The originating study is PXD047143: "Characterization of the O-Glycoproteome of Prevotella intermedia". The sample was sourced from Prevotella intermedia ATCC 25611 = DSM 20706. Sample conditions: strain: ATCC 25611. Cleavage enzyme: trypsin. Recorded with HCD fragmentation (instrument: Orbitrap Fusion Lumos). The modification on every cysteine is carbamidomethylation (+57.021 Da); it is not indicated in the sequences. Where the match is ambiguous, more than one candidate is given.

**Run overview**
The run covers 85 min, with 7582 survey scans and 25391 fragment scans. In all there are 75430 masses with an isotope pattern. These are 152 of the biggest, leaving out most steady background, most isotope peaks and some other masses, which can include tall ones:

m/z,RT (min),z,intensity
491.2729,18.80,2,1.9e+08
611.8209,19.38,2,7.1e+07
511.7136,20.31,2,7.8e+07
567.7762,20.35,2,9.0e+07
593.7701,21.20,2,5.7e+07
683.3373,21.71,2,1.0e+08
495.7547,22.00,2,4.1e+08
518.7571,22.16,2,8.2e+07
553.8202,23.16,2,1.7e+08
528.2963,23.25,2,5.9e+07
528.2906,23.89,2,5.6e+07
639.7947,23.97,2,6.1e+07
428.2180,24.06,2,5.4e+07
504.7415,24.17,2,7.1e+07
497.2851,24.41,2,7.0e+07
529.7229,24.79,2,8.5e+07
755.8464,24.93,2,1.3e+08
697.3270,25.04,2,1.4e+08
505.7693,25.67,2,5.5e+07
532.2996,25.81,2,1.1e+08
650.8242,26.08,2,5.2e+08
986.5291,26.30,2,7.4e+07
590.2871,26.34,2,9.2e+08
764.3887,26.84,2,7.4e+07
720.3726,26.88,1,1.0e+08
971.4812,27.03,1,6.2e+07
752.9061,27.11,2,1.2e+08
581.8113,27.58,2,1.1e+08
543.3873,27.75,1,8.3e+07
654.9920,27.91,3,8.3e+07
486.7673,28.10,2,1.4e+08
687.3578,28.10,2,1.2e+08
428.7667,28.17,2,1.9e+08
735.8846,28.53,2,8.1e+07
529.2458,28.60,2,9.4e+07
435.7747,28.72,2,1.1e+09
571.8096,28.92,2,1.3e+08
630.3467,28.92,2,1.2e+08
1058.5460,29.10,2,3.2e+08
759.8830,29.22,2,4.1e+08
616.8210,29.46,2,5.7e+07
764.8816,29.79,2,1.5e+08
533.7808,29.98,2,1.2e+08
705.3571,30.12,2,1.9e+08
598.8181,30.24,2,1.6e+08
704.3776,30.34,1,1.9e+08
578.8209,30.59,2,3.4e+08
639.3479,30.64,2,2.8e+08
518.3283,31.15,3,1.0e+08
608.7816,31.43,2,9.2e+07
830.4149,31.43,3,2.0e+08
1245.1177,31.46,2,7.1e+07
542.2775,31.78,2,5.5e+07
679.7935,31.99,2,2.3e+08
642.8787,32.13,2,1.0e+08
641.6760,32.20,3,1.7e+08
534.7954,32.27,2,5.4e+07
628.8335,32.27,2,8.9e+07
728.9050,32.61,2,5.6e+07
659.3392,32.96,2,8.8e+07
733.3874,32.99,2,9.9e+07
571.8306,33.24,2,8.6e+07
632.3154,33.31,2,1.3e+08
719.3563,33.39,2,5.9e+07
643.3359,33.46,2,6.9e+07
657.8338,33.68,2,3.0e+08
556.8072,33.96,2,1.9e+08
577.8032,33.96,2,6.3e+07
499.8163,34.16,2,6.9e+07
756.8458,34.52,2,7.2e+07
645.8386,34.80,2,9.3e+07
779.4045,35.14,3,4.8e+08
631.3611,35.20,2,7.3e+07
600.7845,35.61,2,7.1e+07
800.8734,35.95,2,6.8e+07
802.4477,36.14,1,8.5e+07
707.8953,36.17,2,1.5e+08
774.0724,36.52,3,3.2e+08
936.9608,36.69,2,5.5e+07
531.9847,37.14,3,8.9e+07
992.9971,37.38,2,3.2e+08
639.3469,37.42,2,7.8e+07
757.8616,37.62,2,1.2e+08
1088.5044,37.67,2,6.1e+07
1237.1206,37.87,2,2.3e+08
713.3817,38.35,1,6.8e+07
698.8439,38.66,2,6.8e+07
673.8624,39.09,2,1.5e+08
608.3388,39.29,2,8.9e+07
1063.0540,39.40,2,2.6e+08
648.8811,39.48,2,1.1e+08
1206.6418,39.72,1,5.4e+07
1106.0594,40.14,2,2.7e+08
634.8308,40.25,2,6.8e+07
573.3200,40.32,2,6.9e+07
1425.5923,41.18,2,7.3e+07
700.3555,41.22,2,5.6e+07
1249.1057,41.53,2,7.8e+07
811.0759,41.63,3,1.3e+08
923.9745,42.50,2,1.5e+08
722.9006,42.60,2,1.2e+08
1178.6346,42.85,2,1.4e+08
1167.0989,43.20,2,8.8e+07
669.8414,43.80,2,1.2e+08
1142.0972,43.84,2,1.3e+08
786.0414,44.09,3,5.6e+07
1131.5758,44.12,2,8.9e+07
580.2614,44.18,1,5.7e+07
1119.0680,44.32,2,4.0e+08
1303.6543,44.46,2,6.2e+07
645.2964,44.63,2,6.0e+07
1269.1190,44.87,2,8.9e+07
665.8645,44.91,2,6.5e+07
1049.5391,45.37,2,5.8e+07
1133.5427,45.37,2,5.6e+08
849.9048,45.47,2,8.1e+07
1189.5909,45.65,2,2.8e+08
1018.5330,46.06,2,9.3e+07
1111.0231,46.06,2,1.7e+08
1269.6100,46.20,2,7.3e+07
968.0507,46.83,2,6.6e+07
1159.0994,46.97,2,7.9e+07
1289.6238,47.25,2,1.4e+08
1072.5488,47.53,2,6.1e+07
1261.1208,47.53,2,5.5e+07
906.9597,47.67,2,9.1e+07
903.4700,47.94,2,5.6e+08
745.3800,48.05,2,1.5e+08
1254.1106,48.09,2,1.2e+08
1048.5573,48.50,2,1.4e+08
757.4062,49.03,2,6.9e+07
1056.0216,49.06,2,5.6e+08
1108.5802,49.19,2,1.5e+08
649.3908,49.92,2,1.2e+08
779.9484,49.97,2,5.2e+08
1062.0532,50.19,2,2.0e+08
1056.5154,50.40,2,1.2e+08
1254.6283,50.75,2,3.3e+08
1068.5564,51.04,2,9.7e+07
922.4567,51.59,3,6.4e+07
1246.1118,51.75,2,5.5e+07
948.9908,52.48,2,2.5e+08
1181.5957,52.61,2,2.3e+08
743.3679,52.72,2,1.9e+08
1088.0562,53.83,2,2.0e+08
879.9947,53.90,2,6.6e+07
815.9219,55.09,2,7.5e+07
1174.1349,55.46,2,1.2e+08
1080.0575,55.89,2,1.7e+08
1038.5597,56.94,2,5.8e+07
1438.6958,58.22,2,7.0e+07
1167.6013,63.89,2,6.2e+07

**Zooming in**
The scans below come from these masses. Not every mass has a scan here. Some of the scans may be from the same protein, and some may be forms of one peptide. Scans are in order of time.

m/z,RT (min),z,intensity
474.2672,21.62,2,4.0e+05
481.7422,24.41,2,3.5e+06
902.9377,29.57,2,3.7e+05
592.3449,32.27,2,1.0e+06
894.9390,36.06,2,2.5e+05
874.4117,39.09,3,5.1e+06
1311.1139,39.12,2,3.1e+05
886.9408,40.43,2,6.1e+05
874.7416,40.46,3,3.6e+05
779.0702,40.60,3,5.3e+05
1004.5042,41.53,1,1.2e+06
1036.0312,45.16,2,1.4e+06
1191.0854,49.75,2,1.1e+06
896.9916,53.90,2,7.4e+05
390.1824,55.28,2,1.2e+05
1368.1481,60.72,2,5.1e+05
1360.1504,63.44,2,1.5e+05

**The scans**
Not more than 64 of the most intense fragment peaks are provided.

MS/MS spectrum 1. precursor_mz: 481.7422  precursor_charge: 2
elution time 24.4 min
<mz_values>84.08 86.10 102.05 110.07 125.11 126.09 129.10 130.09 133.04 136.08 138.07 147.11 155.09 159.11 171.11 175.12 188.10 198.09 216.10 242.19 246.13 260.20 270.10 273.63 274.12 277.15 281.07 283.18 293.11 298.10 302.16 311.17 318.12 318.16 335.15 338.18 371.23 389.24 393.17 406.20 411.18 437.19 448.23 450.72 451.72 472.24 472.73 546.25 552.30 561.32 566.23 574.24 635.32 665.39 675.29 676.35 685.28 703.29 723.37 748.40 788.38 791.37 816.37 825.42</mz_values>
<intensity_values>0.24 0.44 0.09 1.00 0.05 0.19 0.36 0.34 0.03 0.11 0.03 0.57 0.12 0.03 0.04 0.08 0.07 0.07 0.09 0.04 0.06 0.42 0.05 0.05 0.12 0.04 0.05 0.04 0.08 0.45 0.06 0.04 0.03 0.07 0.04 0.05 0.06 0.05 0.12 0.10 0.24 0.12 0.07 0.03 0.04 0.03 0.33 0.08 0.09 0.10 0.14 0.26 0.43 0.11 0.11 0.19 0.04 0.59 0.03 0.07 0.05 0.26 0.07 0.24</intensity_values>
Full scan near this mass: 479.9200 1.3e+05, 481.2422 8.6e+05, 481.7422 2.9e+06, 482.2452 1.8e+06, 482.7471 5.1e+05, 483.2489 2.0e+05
First choice: HCLYEIK
Assignment confidence: 99%
Fragment assignments:
- 84.08: imm(K-NH3)
- 86.10: imm(L/I)
- 102.05: imm(E)
- 110.07: imm(H)
- 129.10: y1-H2O
- 130.09: y1-NH3
- 133.04: imm(C(cam))
- 136.08: imm(Y)
- 147.11: y1
- 242.19: y2-H2O
- 246.13: int. CL-CO
- 260.20: y2
- 270.10: a2
- 274.12: int. CL
- 277.15: int. LY
- 293.11: int. YE
- 298.10: b2
- 371.23: y3-H2O
- 389.24: y3
- 393.17: b3-H2O
- 406.20: int. LYE
- 411.18: b3
- 437.19: int. CLY
- 546.25: a4
- 552.30: y4
- 566.23: int. CLYE
- 574.24: b4
- 665.39: y5
- 675.29: a5
- 685.28: b5-H2O
- 703.29: b5
- 788.38: a6
- 816.37: b6
- 825.42: y6

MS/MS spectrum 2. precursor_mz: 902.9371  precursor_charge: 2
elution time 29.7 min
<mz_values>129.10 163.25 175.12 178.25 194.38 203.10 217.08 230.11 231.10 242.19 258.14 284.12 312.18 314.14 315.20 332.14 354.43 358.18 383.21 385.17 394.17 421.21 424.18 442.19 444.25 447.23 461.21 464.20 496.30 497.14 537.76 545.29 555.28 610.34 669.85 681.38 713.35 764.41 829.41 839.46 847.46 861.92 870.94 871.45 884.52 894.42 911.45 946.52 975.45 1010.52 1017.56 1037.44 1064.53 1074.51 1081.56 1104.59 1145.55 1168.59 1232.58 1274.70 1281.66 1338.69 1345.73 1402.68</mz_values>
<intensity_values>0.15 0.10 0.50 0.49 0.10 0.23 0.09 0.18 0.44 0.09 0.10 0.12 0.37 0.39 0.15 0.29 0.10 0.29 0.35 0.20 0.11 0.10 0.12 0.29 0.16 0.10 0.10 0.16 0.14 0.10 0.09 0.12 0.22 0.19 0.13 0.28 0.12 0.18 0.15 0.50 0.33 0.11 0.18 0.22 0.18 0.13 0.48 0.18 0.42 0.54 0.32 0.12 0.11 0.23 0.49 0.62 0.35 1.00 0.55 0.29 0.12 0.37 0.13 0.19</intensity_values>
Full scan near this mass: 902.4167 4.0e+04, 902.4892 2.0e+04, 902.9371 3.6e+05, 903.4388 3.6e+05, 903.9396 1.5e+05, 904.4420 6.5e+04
First choice: TETAGLSAVM[+15.9949]M[+15.9949]ANLAHR
Assignment confidence: 99%
Fragment assignments:
- 175.12: y1
- 203.10: a2
- 230.11: int. TAG
- 231.10: b2
- 258.14: int. GLS
- 312.18: y2
- 314.14: b3-H2O
- 332.14: b3
- 383.21: y3
- 385.17: b4-H2O
- 442.19: b5-H2O
- 496.30: y4
- 537.76: y9++
- 555.28: b6-H2O
- 610.34: y5
- 681.38: y6
- 713.35: b8-H2O
- 764.41: y7-CH4SO
- 870.94: p-CH4SO++
- 894.42: p-NH3++
- 911.45: y8-CH4SO
- 975.45: y8
- 1010.52: y9-CH4SO
- 1074.51: y9
- 1081.56: y10-CH4SO
- 1145.55: y10
- 1168.59: y11-CH4SO
- 1232.58: y11
- 1281.66: y12-CH4SO
- 1338.69: y13-CH4SO
- 1402.68: y13

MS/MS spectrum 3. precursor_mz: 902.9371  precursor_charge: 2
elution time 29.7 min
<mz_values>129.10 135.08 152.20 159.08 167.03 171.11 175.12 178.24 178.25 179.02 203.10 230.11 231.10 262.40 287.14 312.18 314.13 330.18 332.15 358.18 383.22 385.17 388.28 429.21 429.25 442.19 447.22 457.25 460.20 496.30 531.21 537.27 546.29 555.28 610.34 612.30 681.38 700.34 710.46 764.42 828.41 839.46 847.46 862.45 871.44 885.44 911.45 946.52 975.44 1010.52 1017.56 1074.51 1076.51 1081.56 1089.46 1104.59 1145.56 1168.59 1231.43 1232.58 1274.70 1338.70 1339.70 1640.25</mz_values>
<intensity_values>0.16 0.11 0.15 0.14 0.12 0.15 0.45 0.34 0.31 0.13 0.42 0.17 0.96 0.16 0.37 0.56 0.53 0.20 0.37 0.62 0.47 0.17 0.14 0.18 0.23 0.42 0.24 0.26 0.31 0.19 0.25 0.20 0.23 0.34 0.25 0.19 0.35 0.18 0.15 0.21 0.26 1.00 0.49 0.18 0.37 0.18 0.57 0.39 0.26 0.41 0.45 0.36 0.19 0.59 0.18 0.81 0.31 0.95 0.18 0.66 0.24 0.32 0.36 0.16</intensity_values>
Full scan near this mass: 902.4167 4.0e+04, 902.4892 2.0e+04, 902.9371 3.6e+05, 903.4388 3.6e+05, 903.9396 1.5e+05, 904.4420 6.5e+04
The same precursor as scan 2 and at about the same time. Shared peaks include scan 2's y3, y4, y5, y6, y8, y9, y10 and y11.
First choice: TETAGLSAVM[+15.9949]M[+15.9949]ANLAHR
Assignment confidence: 99%
Fragment assignments:
- 175.12: y1
- 203.10: a2
- 230.11: int. TAG
- 231.10: b2
- 312.18: y2
- 314.13: b3-H2O
- 332.15: b3
- 383.22: y3
- 385.17: b4-H2O
- 442.19: b5-H2O
- 460.20: b5
- 496.30: y4
- 555.28: b6-H2O
- 610.34: y5
- 681.38: y6
- 764.42: y7-CH4SO
- 828.41: y7
- 911.45: y8-CH4SO
- 975.44: y8
- 1010.52: y9-CH4SO
- 1074.51: y9
- 1081.56: y10-CH4SO
- 1145.56: y10
- 1168.59: y11-CH4SO
- 1232.58: y11
- 1338.70: y13-CH4SO
- 1339.70: y13-CH4SO M+1

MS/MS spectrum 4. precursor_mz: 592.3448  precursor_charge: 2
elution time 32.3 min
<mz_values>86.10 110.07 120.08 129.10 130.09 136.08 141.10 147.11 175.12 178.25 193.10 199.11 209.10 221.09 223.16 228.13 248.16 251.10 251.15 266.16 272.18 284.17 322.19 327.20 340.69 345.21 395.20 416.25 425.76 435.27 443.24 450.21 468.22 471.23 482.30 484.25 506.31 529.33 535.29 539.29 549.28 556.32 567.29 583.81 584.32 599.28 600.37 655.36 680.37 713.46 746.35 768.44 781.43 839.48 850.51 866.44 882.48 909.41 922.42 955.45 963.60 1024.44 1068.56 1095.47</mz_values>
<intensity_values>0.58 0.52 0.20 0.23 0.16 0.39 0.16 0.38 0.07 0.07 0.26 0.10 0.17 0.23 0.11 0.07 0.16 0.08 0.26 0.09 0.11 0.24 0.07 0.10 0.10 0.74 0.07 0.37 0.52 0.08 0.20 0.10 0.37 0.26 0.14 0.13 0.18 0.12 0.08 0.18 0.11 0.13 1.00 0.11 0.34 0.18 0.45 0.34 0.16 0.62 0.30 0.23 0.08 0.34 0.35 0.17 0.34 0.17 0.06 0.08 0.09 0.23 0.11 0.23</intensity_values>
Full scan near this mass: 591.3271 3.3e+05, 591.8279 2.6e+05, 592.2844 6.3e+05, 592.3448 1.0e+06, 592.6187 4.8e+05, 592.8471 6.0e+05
First choice: GYLHLAIAPTK
Assignment confidence: 99%
Fragment assignments:
- 86.10: imm(L/I)
- 110.07: imm(H)
- 129.10: y1-H2O
- 130.09: y1-NH3
- 136.08: imm(Y)
- 147.11: y1
- 193.10: a2
- 199.11: int. PT
- 221.09: b2
- 223.16: int. LH-CO
- 248.16: y2
- 251.15: int. LH
- 322.19: int. HLA
- 327.20: y3-H2O
- 345.21: y3
- 416.25: y4
- 425.76: y8++
- 435.27: int. LHLA
- 443.24: a4
- 471.23: b4
- 482.30: y9++
- 529.33: y5
- 556.32: a5
- 584.32: b5
- 600.37: y6
- 655.36: b6
- 713.46: y7
- 768.44: b7
- 839.48: b8
- 850.51: y8
- 963.60: y9
Likely co-fragmented peptide: HASTAVIADYFDAEHK, 3+, precursor 592.28. Ions: b2 209.10, y2 284.17, b5 468.22, y4 484.25, b6 567.29, y5 599.28, b7 680.37, y6 746.35, b9 866.44, y7 909.41, y8 1024.44, y9 1095.47

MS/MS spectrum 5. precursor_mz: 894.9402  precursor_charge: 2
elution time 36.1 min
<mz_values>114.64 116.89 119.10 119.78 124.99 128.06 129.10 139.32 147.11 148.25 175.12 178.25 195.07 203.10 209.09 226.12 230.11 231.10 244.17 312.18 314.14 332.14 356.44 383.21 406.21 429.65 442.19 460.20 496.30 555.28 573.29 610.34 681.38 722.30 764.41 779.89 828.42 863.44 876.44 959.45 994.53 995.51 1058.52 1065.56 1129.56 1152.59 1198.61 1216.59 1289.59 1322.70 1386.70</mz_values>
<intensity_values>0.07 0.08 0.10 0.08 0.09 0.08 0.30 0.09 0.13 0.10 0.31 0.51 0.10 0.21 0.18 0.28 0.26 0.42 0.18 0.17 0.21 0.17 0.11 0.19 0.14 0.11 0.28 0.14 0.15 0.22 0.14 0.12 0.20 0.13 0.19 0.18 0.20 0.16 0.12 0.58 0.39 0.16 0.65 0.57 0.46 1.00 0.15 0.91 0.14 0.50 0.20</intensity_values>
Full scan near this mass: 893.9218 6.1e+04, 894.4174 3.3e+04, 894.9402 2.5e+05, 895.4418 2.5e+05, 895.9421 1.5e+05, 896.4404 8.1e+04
Relative to scan 2, this peptide measures about 15.99 Da lighter. Shared peaks include that scan's b2, b3, y1, y2, y3, y4, y5 and y6. Shifted by that mass: scan 2's y8 to 959.45, y9 to 1058.52, y10 to 1129.56, y11 to 1216.59, y13 to 1386.70.
First choice: TETAGLSAVMM[+15.9949]ANLAHR
Assignment confidence: 90%
Alternatives: TETAGLSAVM[+15.9949]MANLAHR, 5%
The fragments leave the site open.
Fragment assignments for the first candidate:
- 175.12: y1
- 203.10: a2
- 230.11: int. TAG
- 231.10: b2
- 312.18: y2
- 314.14: b3-H2O
- 332.14: b3
- 383.21: y3
- 442.19: b5-H2O
- 460.20: b5
- 496.30: y4
- 555.28: b6-H2O
- 573.29: b6
- 610.34: y5
- 681.38: y6
- 764.41: y7-CH4SO
- 779.89: y15++
- 828.42: y7
- 959.45: y8
- 994.53: y9-CH4SO
- 1058.52: y9
- 1065.56: y10-CH4SO
- 1129.56: y10
- 1152.59: y11-CH4SO
- 1216.59: y11
- 1322.70: y13-CH4SO
- 1386.70: y13

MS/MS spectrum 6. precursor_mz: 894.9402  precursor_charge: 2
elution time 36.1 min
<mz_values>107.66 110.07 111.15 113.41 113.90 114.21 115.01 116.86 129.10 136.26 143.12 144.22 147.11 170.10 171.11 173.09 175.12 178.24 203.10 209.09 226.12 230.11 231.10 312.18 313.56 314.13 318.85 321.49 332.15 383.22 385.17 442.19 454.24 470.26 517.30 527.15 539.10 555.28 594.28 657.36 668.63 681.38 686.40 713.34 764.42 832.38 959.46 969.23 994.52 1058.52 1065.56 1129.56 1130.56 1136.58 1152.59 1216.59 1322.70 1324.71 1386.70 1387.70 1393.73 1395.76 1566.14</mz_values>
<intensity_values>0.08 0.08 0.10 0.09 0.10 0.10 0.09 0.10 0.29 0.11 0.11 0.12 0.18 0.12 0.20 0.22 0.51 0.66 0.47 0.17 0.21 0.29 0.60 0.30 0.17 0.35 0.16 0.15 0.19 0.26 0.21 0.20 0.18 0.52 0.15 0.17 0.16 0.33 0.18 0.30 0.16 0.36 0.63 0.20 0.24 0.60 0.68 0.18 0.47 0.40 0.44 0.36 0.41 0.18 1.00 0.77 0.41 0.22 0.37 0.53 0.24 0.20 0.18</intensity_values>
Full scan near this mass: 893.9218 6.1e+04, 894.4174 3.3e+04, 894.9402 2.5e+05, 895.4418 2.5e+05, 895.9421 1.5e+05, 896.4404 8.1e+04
The same precursor as scan 5 and at about the same time. Shared peaks include scan 5's y2, y3, y6, y8, y9, y10, y11 and y13.
First choice: TETAGLSAVMM[+15.9949]ANLAHR
Assignment confidence: 65%
Alternatives: TETAGLSAVM[+15.9949]MANLAHR, 30%
The fragments leave the site open.
Fragment assignments for the first candidate:
- 110.07: imm(H)
- 175.12: y1
- 203.10: a2
- 230.11: int. TAG
- 231.10: b2
- 312.18: y2
- 314.13: b3-H2O
- 332.15: b3
- 383.22: y3
- 385.17: b4-H2O
- 442.19: b5-H2O
- 555.28: b6-H2O
- 681.38: y6
- 713.34: b8-H2O
- 764.42: y7-CH4SO
- 959.46: y8
- 994.52: y9-CH4SO
- 1058.52: y9
- 1065.56: y10-CH4SO
- 1129.56: y10
- 1130.56: y10 M+1
- 1152.59: y11-CH4SO
- 1216.59: y11
- 1322.70: y13-CH4SO
- 1386.70: y13
- 1387.70: y13 M+1
- 1393.73: y14-CH4SO

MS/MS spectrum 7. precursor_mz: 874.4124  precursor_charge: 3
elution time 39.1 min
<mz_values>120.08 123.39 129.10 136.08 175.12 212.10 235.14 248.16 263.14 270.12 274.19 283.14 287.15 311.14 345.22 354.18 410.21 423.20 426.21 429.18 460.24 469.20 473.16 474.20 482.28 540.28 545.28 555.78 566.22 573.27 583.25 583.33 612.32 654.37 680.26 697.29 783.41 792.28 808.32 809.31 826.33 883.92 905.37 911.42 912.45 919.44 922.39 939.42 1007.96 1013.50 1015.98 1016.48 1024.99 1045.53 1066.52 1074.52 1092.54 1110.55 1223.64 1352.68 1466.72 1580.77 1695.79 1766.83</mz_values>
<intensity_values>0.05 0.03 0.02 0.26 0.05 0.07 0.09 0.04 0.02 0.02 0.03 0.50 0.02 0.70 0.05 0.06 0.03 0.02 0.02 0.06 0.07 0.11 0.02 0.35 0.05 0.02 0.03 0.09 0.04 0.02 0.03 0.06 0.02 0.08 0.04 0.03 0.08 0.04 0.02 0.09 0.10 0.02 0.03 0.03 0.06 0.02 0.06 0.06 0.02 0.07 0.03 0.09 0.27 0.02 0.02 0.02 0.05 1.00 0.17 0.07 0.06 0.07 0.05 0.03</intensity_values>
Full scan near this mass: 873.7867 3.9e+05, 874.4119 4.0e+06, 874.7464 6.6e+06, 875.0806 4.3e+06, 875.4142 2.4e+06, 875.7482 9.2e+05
First choice: YFYVPNAADNNELPTEEATHAVR
Assignment confidence: 99%
Fragment assignments:
- 120.08: imm(F)
- 136.08: imm(Y)
- 175.12: y1
- 212.10: int. PN
- 235.14: int. YV-CO
- 263.14: int. YV
- 274.19: y2
- 283.14: a2
- 311.14: b2
- 345.22: y3
- 354.18: int. PNAA
- 410.21: int. FYV
- 469.20: int. PNAAD
- 473.16: int. DNNE
- 474.20: b3
- 482.28: y4
- 545.28: a4
- 555.78: y10++
- 573.27: b4
- 583.25: int. PNAADN
- 583.33: y5
- 612.32: y11++
- 654.37: y6
- 783.41: y7
- 883.92: y16++
- 912.45: y8
- 919.44: y17++
- 1013.50: y9
- 1015.98: y19-H2O++
- 1016.48: y19-NH3++
- 1024.99: y19++
- 1074.52: y20++
- 1092.54: y10-H2O
- 1110.55: y10
- 1223.64: y11
- 1352.68: y12
- 1466.72: y13
- 1580.77: y14
- 1695.79: y15
- 1766.83: y16

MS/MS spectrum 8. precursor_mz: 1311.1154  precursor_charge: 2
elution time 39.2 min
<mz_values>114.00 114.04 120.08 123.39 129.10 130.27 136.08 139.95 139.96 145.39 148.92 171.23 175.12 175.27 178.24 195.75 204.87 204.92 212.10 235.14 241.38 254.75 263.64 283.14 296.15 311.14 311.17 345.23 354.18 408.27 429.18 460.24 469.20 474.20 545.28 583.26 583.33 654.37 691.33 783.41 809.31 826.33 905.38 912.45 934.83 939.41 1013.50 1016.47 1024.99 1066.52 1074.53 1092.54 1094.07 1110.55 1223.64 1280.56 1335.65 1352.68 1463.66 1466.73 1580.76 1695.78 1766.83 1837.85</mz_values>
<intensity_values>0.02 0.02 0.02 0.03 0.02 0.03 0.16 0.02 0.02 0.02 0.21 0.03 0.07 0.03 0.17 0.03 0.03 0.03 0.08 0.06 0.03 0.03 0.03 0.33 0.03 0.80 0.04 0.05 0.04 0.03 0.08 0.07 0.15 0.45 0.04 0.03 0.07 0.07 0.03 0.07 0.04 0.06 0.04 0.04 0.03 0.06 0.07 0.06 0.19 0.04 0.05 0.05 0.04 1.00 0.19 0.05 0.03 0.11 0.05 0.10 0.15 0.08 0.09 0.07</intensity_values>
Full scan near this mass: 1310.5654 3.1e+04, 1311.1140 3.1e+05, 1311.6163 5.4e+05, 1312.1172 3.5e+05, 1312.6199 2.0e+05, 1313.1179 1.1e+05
The same neutral mass as scan 7, at another charge and at about the same time. The peaks in common include scan 7's y11, y12, y13, y14, y15, y16, y19++ and y20++.
First choice: YFYVPNAADNNELPTEEATHAVR
Assignment confidence: 99%
Fragment assignments:
- 120.08: imm(F)
- 136.08: imm(Y)
- 175.12: y1
- 212.10: int. PN
- 283.14: a2
- 311.14: b2
- 311.17: int. VPN
- 345.23: y3
- 354.18: int. PNAA
- 469.20: int. PNAAD
- 474.20: b3
- 583.33: y5
- 654.37: y6
- 783.41: y7
- 912.45: y8
- 1013.50: y9
- 1016.47: y19-NH3++
- 1024.99: y19++
- 1074.53: y20++
- 1092.54: y10-H2O
- 1110.55: y10
- 1223.64: y11
- 1335.65: y12-NH3
- 1352.68: y12
- 1466.73: y13
- 1580.76: y14
- 1695.78: y15
- 1766.83: y16
- 1837.85: y17

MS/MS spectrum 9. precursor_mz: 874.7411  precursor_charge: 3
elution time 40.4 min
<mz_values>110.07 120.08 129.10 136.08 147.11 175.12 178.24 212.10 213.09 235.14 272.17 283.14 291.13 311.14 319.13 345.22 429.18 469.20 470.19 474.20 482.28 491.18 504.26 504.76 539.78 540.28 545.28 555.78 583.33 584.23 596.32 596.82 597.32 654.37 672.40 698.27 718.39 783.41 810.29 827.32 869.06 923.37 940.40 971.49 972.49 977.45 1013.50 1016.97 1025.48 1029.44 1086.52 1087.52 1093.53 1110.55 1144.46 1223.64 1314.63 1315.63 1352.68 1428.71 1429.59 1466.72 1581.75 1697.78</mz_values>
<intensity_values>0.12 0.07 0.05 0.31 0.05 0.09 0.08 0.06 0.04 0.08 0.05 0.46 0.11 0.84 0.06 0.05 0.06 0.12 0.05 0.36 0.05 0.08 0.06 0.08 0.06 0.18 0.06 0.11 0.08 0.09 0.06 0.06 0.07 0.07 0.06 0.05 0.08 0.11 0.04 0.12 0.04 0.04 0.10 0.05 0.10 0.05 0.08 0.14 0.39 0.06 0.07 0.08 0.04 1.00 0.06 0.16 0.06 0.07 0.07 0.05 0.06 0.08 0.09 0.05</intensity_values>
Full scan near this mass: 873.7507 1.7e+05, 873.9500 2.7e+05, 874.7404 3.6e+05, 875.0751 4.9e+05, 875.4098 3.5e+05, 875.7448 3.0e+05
Compared with scan 8, this peptide measures about 0.99 Da heavier. The peaks in common include scan 8's y5, y6, y7, y9, y10, y11, y12 and y13. Moved by the same mass, divided by the ion's charge: that scan's y14 to 1581.75, y19++ to 1025.48.
First choice: YFYVPNAADN[+0.9840]NELPTEEATHAVR
Assignment confidence: 60%
Alternatives: YFYVPN[+0.9840]AADNNELPTEEATHAVR, 20%; YFYVPNAADNN[+0.9840]ELPTEEATHAVR, 15%
The fragments leave the site open.
Fragment assignments for the first candidate:
- 110.07: imm(H)
- 120.08: imm(F)
- 136.08: imm(Y)
- 175.12: y1
- 212.10: int. PN
- 283.14: a2
- 311.14: b2
- 345.22: y3
- 469.20: int. PNAAD
- 474.20: b3
- 482.28: y4
- 555.78: y10++
- 583.33: y5
- 584.23: int. PNAADN[+0.9840]
- 654.37: y6
- 783.41: y7
- 1013.50: y9
- 1016.97: y19-NH3++
- 1025.48: y19++
- 1093.53: y10-NH3
- 1110.55: y10
- 1223.64: y11
- 1352.68: y12
- 1466.72: y13
- 1581.75: y14

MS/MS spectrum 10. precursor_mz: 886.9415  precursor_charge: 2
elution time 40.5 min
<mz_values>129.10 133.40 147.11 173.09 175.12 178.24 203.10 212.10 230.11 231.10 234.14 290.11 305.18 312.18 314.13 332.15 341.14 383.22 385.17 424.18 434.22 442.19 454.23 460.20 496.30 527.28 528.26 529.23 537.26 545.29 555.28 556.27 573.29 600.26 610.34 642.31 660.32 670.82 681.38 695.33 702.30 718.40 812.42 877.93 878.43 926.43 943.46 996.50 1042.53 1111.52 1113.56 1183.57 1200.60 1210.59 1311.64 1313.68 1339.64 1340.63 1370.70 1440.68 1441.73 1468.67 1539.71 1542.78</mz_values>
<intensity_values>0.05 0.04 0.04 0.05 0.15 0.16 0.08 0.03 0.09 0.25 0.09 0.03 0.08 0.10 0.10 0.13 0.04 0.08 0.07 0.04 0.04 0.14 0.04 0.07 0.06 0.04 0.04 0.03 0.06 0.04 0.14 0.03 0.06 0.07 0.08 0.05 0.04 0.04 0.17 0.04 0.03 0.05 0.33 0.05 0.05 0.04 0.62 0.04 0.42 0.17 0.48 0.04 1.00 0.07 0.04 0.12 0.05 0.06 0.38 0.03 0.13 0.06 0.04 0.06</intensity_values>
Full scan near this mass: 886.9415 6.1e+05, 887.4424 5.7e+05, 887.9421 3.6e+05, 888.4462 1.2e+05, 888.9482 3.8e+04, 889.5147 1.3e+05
Against scan 5, the neutral mass is about 16.00 Da lighter. The peaks in common include that scan's b5, b6, y1, y2, y3, y4, y5 and y6. Moved by the same mass: that scan's y7 to 812.42, y8 to 943.46, y9 to 1042.53, y10 to 1113.56, y11 to 1200.60.
First choice: TETAGLSAVMMANLAHR
Assignment confidence: 99%
Fragment assignments:
- 173.09: int. TA
- 175.12: y1
- 203.10: a2
- 212.10: int. TAG-H2O
- 230.11: int. TAG
- 231.10: b2
- 312.18: y2
- 314.13: b3-H2O
- 332.15: b3
- 383.22: y3
- 385.17: b4-H2O
- 442.19: b5-H2O
- 460.20: b5
- 496.30: y4
- 545.29: a6
- 555.28: b6-H2O
- 573.29: b6
- 610.34: y5
- 642.31: b7-H2O
- 660.32: b7
- 681.38: y6
- 812.42: y7
- 877.93: p-H2O++
- 878.43: p-NH3++
- 926.43: y8-NH3
- 943.46: y8
- 1042.53: y9
- 1113.56: y10
- 1183.57: y11-NH3
- 1200.60: y11
- 1313.68: y12
- 1370.70: y13
- 1441.73: y14
- 1542.78: y15
Likely co-fragmented peptide: IRFPGFYDDVEEASK, 2+, precursor 886.93. Ions: y1 147.11, y2 234.14, y3 305.18, y4 434.22, b6 718.40, b8 996.50, b9 1111.52, b10 1210.59, b11 1339.64, b12 1468.67, b13 1539.71

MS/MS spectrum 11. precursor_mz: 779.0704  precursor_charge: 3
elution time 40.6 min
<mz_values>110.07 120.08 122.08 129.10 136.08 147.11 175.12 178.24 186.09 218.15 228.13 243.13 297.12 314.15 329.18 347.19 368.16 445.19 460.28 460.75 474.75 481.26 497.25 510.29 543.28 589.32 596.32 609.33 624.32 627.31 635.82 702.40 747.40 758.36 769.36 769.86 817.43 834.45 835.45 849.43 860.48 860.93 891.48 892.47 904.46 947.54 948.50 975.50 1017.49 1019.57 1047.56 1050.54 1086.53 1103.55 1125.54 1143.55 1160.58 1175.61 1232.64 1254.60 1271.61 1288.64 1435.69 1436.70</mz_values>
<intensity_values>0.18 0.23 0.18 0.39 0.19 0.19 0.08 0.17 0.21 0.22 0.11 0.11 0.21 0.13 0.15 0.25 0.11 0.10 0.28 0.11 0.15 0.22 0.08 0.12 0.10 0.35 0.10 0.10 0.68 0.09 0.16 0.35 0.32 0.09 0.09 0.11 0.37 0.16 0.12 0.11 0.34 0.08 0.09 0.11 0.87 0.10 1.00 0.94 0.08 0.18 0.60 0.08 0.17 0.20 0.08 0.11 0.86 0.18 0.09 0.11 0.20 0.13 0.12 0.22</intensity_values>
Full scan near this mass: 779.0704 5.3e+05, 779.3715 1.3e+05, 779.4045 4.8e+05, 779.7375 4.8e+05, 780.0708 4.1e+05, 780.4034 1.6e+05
First choice: not identified

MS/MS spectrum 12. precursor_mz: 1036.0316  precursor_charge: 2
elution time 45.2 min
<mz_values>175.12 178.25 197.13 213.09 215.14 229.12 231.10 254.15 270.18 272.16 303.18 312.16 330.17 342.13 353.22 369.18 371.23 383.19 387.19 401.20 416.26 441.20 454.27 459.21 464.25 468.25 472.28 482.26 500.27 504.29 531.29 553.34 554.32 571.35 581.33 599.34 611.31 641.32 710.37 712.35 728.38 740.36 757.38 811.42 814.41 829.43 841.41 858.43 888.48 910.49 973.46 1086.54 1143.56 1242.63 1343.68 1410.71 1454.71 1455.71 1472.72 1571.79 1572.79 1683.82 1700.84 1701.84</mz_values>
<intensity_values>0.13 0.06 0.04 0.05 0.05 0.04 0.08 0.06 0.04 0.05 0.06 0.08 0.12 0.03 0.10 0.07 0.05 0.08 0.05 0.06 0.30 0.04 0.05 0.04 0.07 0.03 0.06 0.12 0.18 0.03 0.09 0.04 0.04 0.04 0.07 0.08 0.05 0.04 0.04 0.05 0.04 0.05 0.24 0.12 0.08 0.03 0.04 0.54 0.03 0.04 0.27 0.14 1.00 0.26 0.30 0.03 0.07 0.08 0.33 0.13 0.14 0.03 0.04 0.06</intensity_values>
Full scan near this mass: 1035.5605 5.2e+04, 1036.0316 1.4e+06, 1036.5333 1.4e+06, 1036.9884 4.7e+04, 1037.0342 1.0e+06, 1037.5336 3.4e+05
First choice: VGLTEVETVGIDTPEDLQR
Assignment confidence: 99%
Fragment assignments:
- 175.12: y1
- 197.13: int. LT-H2O
- 213.09: int. TE-H2O
- 215.14: int. LT
- 229.12: int. EV
- 231.10: int. TE
- 254.15: int. GLT-H2O
- 270.18: b3
- 272.16: int. GLT
- 303.18: y2
- 312.16: int. TEV-H2O
- 330.17: int. TEV
- 342.13: int. PED
- 353.22: b4-H2O
- 371.23: b4
- 387.19: int. ETVG
- 401.20: int. GLTE
- 416.26: y3
- 459.21: int. TEVE
- 472.28: a5
- 482.26: b5-H2O
- 500.27: b5
- 531.29: y4
- 571.35: a6
- 581.33: b6-H2O
- 599.34: b6
- 710.37: b7-H2O
- 728.38: b7
- 740.36: y6-NH3
- 757.38: y6
- 811.42: b8-H2O
- 829.43: b8
- 841.41: y7-NH3
- 858.43: y7
- 910.49: b9-H2O
- 973.46: y8
- 1086.54: y9
- 1143.56: y10
- 1242.63: y11
- 1343.68: y12
- 1454.71: y13-H2O
- 1455.71: y13-H2O M+1
- 1472.72: y13
- 1571.79: y14
- 1572.79: y14 M+1
- 1683.82: y15-NH3
- 1700.84: y15
- 1701.84: y15 M+1

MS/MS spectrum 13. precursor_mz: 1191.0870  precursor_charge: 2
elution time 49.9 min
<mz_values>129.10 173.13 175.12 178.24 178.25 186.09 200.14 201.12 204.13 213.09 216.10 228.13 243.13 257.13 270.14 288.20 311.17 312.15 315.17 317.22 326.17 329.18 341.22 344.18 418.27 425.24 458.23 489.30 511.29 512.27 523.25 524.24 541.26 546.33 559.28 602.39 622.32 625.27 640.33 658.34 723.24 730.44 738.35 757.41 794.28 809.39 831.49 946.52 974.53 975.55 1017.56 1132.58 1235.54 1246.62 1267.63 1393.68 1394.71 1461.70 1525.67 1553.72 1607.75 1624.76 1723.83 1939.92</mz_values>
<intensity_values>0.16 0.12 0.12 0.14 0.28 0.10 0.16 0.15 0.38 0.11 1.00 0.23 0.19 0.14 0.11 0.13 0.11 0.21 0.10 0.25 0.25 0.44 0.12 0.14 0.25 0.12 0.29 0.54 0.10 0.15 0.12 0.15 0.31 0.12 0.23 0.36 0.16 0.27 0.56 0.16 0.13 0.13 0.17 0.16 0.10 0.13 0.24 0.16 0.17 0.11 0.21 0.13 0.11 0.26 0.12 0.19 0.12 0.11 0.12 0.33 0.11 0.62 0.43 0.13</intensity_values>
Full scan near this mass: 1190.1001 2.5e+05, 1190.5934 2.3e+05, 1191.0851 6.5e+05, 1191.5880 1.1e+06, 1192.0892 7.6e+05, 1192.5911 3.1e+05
First choice: SQIETVVACFNDADTQIATLGK
Assignment confidence: 99%
Fragment assignments:
- 129.10: y1-H2O
- 173.13: int. TV-CO
- 201.12: int. TV
- 204.13: y2
- 216.10: b2
- 243.13: int. IE
- 311.17: b3-H2O
- 312.15: b3-NH3
- 317.22: y3
- 326.17: int. IET-H2O
- 329.18: b3
- 344.18: int. IET
- 418.27: y4
- 458.23: b4
- 489.30: y5
- 541.26: b5-H2O
- 559.28: b5
- 602.39: y6
- 640.33: b6-H2O
- 658.34: b6
- 730.44: y7
- 757.41: b7
- 831.49: y8
- 946.52: y9
- 1017.56: y10
- 1132.58: y11
- 1246.62: y12
- 1393.68: y13
- 1553.72: y14
- 1624.76: y15
- 1723.83: y16

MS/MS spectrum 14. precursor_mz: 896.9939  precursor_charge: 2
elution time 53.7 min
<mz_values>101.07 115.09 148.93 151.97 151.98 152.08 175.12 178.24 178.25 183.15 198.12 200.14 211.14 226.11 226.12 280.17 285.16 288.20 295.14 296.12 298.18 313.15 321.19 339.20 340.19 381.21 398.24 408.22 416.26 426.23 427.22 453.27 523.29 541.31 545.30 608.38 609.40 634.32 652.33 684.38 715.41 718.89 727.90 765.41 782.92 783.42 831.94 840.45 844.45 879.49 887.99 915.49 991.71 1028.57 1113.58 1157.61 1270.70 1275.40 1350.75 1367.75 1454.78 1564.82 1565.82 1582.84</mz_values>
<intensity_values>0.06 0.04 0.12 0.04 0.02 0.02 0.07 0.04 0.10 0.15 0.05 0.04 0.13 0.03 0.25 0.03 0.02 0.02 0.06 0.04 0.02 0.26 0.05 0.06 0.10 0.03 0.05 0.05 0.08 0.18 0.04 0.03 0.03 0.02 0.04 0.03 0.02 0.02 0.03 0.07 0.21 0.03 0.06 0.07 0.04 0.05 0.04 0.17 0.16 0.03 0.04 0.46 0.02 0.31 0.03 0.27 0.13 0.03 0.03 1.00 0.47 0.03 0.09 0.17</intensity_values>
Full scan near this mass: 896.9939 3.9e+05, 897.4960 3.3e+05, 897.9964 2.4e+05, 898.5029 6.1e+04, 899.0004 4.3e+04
First choice: LPQSPLEIAEGLEQLR
Assignment confidence: 50%
Alternatives: LPQSPLELAEGLEQLR, 50%
Leucine and isoleucine cannot be told apart here.
Fragment assignments for the first candidate:
- 101.07: imm(Q)
- 175.12: y1
- 183.15: a2
- 198.12: int. PQ-CO
- 211.14: b2
- 226.12: int. PQ
- 280.17: int. SPL-H2O
- 288.20: y2
- 295.14: int. PQS-H2O
- 298.18: int. SPL
- 313.15: int. PQS
- 321.19: b3-H2O
- 339.20: b3
- 340.19: int. PLE
- 398.24: a4
- 408.22: b4-H2O
- 416.26: y3
- 426.23: b4
- 427.22: int. SPLE
- 453.27: int. PLEI
- 523.29: b5
- 545.30: y4
- 652.33: int. PQSPLE
- 684.38: y12++
- 715.41: y6
- 718.89: y13-H2O++
- 727.90: y13++
- 765.41: b7
- 782.92: y14-H2O++
- 783.42: y14-H2O++ M+1
- 831.94: y15-NH3++
- 840.45: y15++
- 844.45: y7
- 887.99: p-H2O++
- 915.49: y8
- 1028.57: y9
- 1157.61: y10
- 1270.70: y11
- 1367.75: y12
- 1454.78: y13
- 1564.82: y14-H2O
- 1565.82: y14-NH3
- 1582.84: y14

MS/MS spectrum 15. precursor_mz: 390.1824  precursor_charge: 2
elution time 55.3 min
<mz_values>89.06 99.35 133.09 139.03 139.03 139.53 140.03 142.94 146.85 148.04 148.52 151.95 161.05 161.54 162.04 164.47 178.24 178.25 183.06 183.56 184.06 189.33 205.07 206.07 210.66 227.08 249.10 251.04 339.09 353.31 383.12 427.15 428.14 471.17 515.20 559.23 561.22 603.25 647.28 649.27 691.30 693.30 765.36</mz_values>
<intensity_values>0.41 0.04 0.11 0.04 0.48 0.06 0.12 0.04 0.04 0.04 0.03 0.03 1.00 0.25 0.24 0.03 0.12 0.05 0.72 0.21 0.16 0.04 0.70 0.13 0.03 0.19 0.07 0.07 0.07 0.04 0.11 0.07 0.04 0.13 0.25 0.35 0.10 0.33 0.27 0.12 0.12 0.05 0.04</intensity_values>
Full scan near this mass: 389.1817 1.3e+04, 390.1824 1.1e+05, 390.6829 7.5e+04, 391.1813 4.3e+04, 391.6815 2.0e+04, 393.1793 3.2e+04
First choice: no reliable match

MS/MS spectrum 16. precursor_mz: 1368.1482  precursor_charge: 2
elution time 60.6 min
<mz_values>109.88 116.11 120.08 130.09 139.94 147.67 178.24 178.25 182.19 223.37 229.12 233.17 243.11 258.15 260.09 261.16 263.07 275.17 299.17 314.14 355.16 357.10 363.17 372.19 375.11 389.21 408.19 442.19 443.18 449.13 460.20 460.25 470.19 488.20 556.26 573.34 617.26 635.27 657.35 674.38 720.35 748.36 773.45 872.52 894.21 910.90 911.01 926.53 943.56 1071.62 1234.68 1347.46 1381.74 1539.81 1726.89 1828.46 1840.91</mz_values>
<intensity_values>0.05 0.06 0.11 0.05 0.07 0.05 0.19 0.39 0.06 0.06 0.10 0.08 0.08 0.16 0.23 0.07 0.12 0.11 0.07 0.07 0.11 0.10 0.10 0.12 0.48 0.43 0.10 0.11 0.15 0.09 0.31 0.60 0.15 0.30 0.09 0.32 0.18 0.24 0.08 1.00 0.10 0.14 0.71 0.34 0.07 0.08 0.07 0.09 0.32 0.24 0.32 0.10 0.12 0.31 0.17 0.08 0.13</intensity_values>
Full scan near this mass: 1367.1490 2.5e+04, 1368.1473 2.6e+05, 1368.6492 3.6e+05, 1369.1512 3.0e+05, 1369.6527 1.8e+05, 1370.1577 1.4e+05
First choice: SGDDIFLM[+15.9949]DGEGTFYQAVVTLANQK
Assignment confidence: 99%
Fragment assignments:
- 120.08: imm(F)
- 229.12: int. DI
- 233.17: int. IF-CO
- 243.11: int. NQ
- 258.15: y2-NH3
- 260.09: b3
- 261.16: int. IF
- 263.07: int. M[+15.9949]D
- 275.17: y2
- 299.17: int. QAV
- 314.14: int. ANQ
- 357.10: b4-H2O
- 363.17: int. YQA
- 372.19: y3-NH3
- 375.11: b4
- 389.21: y3
- 408.19: int. FLM[+15.9949]
- 449.13: int. M[+15.9949]DGE
- 460.20: a5
- 460.25: y4
- 470.19: b5-H2O
- 488.20: b5
- 573.34: y5
- 617.26: b6-H2O
- 635.27: b6
- 657.35: y6-NH3
- 674.38: y6
- 720.35: a7
- 748.36: b7
- 773.45: y7
- 872.52: y8
- 926.53: y9-NH3
- 943.56: y9
- 1071.62: y10
- 1234.68: y11
- 1539.81: y14
- 1840.91: y17

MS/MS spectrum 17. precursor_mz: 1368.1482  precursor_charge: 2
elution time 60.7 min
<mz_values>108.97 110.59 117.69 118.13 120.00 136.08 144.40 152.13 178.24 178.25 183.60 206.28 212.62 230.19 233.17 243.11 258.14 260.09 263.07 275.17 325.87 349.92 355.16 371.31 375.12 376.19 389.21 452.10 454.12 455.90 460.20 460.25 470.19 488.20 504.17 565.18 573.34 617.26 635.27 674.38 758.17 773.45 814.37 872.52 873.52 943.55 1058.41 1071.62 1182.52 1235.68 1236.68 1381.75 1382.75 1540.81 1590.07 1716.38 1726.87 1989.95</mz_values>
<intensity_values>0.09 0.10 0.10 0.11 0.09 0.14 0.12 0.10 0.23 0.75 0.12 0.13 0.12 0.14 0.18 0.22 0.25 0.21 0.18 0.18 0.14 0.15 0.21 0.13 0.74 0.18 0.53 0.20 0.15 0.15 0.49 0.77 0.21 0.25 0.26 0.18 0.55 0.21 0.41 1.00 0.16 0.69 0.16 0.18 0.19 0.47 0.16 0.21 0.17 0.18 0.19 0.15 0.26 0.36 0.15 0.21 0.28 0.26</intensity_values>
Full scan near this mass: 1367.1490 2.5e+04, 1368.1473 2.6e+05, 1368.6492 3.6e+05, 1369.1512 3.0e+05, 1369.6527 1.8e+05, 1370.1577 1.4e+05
Same precursor as scan 16 and at about the same time. Shared peaks include scan 16's y3, y4, y5, y6, y7, y8, y9 and y10.
First choice: SGDDIFLM[+15.9949]DGEGTFYQAVVTLANQK
Assignment confidence: 99%
Fragment assignments:
- 136.08: imm(Y)
- 243.11: int. NQ
- 258.14: y2-NH3
- 260.09: b3
- 263.07: int. M[+15.9949]D
- 275.17: y2
- 375.12: b4
- 376.19: int. DIF
- 389.21: y3
- 460.20: a5
- 460.25: y4
- 470.19: b5-H2O
- 488.20: b5
- 573.34: y5
- 617.26: b6-H2O
- 635.27: b6
- 674.38: y6
- 773.45: y7
- 872.52: y8
- 873.52: y8 M+1
- 943.55: y9
- 1071.62: y10
- 1381.75: y12

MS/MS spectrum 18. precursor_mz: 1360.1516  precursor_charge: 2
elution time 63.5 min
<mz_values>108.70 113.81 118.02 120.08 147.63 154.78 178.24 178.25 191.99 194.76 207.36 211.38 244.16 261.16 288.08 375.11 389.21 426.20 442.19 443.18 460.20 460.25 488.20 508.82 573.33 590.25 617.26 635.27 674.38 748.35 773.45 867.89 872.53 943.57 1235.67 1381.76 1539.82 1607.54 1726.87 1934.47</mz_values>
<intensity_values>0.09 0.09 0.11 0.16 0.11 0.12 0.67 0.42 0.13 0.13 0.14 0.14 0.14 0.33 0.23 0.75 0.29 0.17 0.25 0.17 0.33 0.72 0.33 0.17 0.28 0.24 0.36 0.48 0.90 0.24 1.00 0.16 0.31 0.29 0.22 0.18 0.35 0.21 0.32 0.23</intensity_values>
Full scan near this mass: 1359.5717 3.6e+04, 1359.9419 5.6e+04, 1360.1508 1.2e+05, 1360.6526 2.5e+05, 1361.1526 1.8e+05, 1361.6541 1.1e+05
Compared with scan 16, the neutral mass is about 15.99 Da lighter. The peaks in common include scan 16's y3, y4, y5, y6, y7, y8, y9 and y14.
First choice: SGDDIFLMDGEGTFYQAVVTLANQK
Assignment confidence: 99%
Fragment assignments:
- 120.08: imm(F)
- 261.16: int. IF
- 288.08: int. GDD
- 375.11: b4
- 389.21: y3
- 460.20: a5
- 460.25: y4
- 488.20: b5
- 573.33: y5
- 617.26: b6-H2O
- 635.27: b6
- 674.38: y6
- 748.35: b7
- 773.45: y7
- 872.53: y8
- 943.57: y9
- 1381.76: y12
- 1539.82: y14

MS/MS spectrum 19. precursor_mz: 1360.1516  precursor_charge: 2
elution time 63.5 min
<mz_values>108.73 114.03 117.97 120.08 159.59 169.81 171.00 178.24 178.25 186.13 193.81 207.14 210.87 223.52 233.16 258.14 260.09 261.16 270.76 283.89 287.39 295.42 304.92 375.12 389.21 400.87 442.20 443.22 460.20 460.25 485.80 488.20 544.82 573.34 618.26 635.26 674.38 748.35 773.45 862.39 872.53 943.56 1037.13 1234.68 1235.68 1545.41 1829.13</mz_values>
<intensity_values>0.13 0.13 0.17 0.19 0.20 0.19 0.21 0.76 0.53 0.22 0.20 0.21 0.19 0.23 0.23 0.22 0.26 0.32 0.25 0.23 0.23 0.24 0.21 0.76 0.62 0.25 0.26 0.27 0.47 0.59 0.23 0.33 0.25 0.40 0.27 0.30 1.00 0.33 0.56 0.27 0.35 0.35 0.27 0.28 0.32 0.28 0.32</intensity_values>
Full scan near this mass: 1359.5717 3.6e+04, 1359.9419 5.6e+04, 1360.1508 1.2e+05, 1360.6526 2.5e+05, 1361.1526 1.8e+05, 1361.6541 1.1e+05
The same precursor as scan 18 and at about the same time. The peaks in common include scan 18's b7, y3, y4, y5, y6, y7, y8 and y9.
First choice: SGDDIFLMDGEGTFYQAVVTLANQK
Assignment confidence: 99%
Fragment assignments:
- 120.08: imm(F)
- 233.16: int. IF-CO
- 258.14: y2-NH3
- 260.09: b3
- 261.16: int. IF
- 375.12: b4
- 389.21: y3
- 443.22: y4-NH3
- 460.20: a5
- 460.25: y4
- 488.20: b5
- 573.34: y5
- 635.26: b6
- 674.38: y6
- 748.35: b7
- 773.45: y7
- 872.53: y8
- 943.56: y9
- 1234.68: y11
- 1235.68: y11 M+1

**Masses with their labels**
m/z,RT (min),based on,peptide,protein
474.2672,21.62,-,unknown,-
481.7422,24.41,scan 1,HCLYEIK,Ribosomal RNA small subunit methyltransferase E (A0A3R8HUQ5)
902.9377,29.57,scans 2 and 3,TETAGLSAVM[+15.9949]M[+15.9949]ANLAHR,Ribosomal RNA small subunit methyltransferase E (A0A3R8HUQ5)
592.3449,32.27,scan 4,GYLHLAIAPTK,a variant or close relative of Ribosomal RNA small subunit methyltransferase E (A0A3R8HUQ5)
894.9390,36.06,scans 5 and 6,TETAGLSAVMM[+15.9949]ANLAHR (site uncertain),Ribosomal RNA small subunit methyltransferase E (A0A3R8HUQ5)
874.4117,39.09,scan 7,YFYVPNAADNNELPTEEATHAVR,Ribosomal RNA small subunit methyltransferase E (A0A3R8HUQ5)
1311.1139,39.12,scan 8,YFYVPNAADNNELPTEEATHAVR,Ribosomal RNA small subunit methyltransferase E (A0A3R8HUQ5)
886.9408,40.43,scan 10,TETAGLSAVMMANLAHR,Ribosomal RNA small subunit methyltransferase E (A0A3R8HUQ5)
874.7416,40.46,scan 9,YFYVPNAADN[+0.9840]NELPTEEATHAVR (site uncertain),Ribosomal RNA small subunit methyltransferase E (A0A3R8HUQ5)
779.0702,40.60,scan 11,unknown,-
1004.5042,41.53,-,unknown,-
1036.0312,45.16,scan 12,VGLTEVETVGIDTPEDLQR,kdsB
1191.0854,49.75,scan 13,SQIETVVACFNDADTQIATLGK,kdsB
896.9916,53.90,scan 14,LPQSPLEIAEGLEQLR (I or L uncertain),kdsB
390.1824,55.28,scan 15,unknown,-
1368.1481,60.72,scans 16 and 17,SGDDIFLM[+15.9949]DGEGTFYQAVVTLANQK,Ribosomal RNA small subunit methyltransferase E (A0A3R8HUQ5)
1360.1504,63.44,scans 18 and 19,SGDDIFLMDGEGTFYQAVVTLANQK,Ribosomal RNA small subunit methyltransferase E (A0A3R8HUQ5)

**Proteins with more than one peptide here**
- Scans 1, 2, 3, 4, 5, 6, 7, 8, 9, 10, 16, 17, 18 and 19: 5 peptides of Ribosomal RNA small subunit methyltransferase E (D2S45_01400, A0A3R8HUQ5) or of its close relatives.
- Scans 12, 13 and 14: 3 peptides of 3-deoxy-manno-octulosonate cytidylyltransferase (kdsB, A0AAD1BKP8). These scans cover residues 107-128, 197-212 and 222-240 of its 252 residues.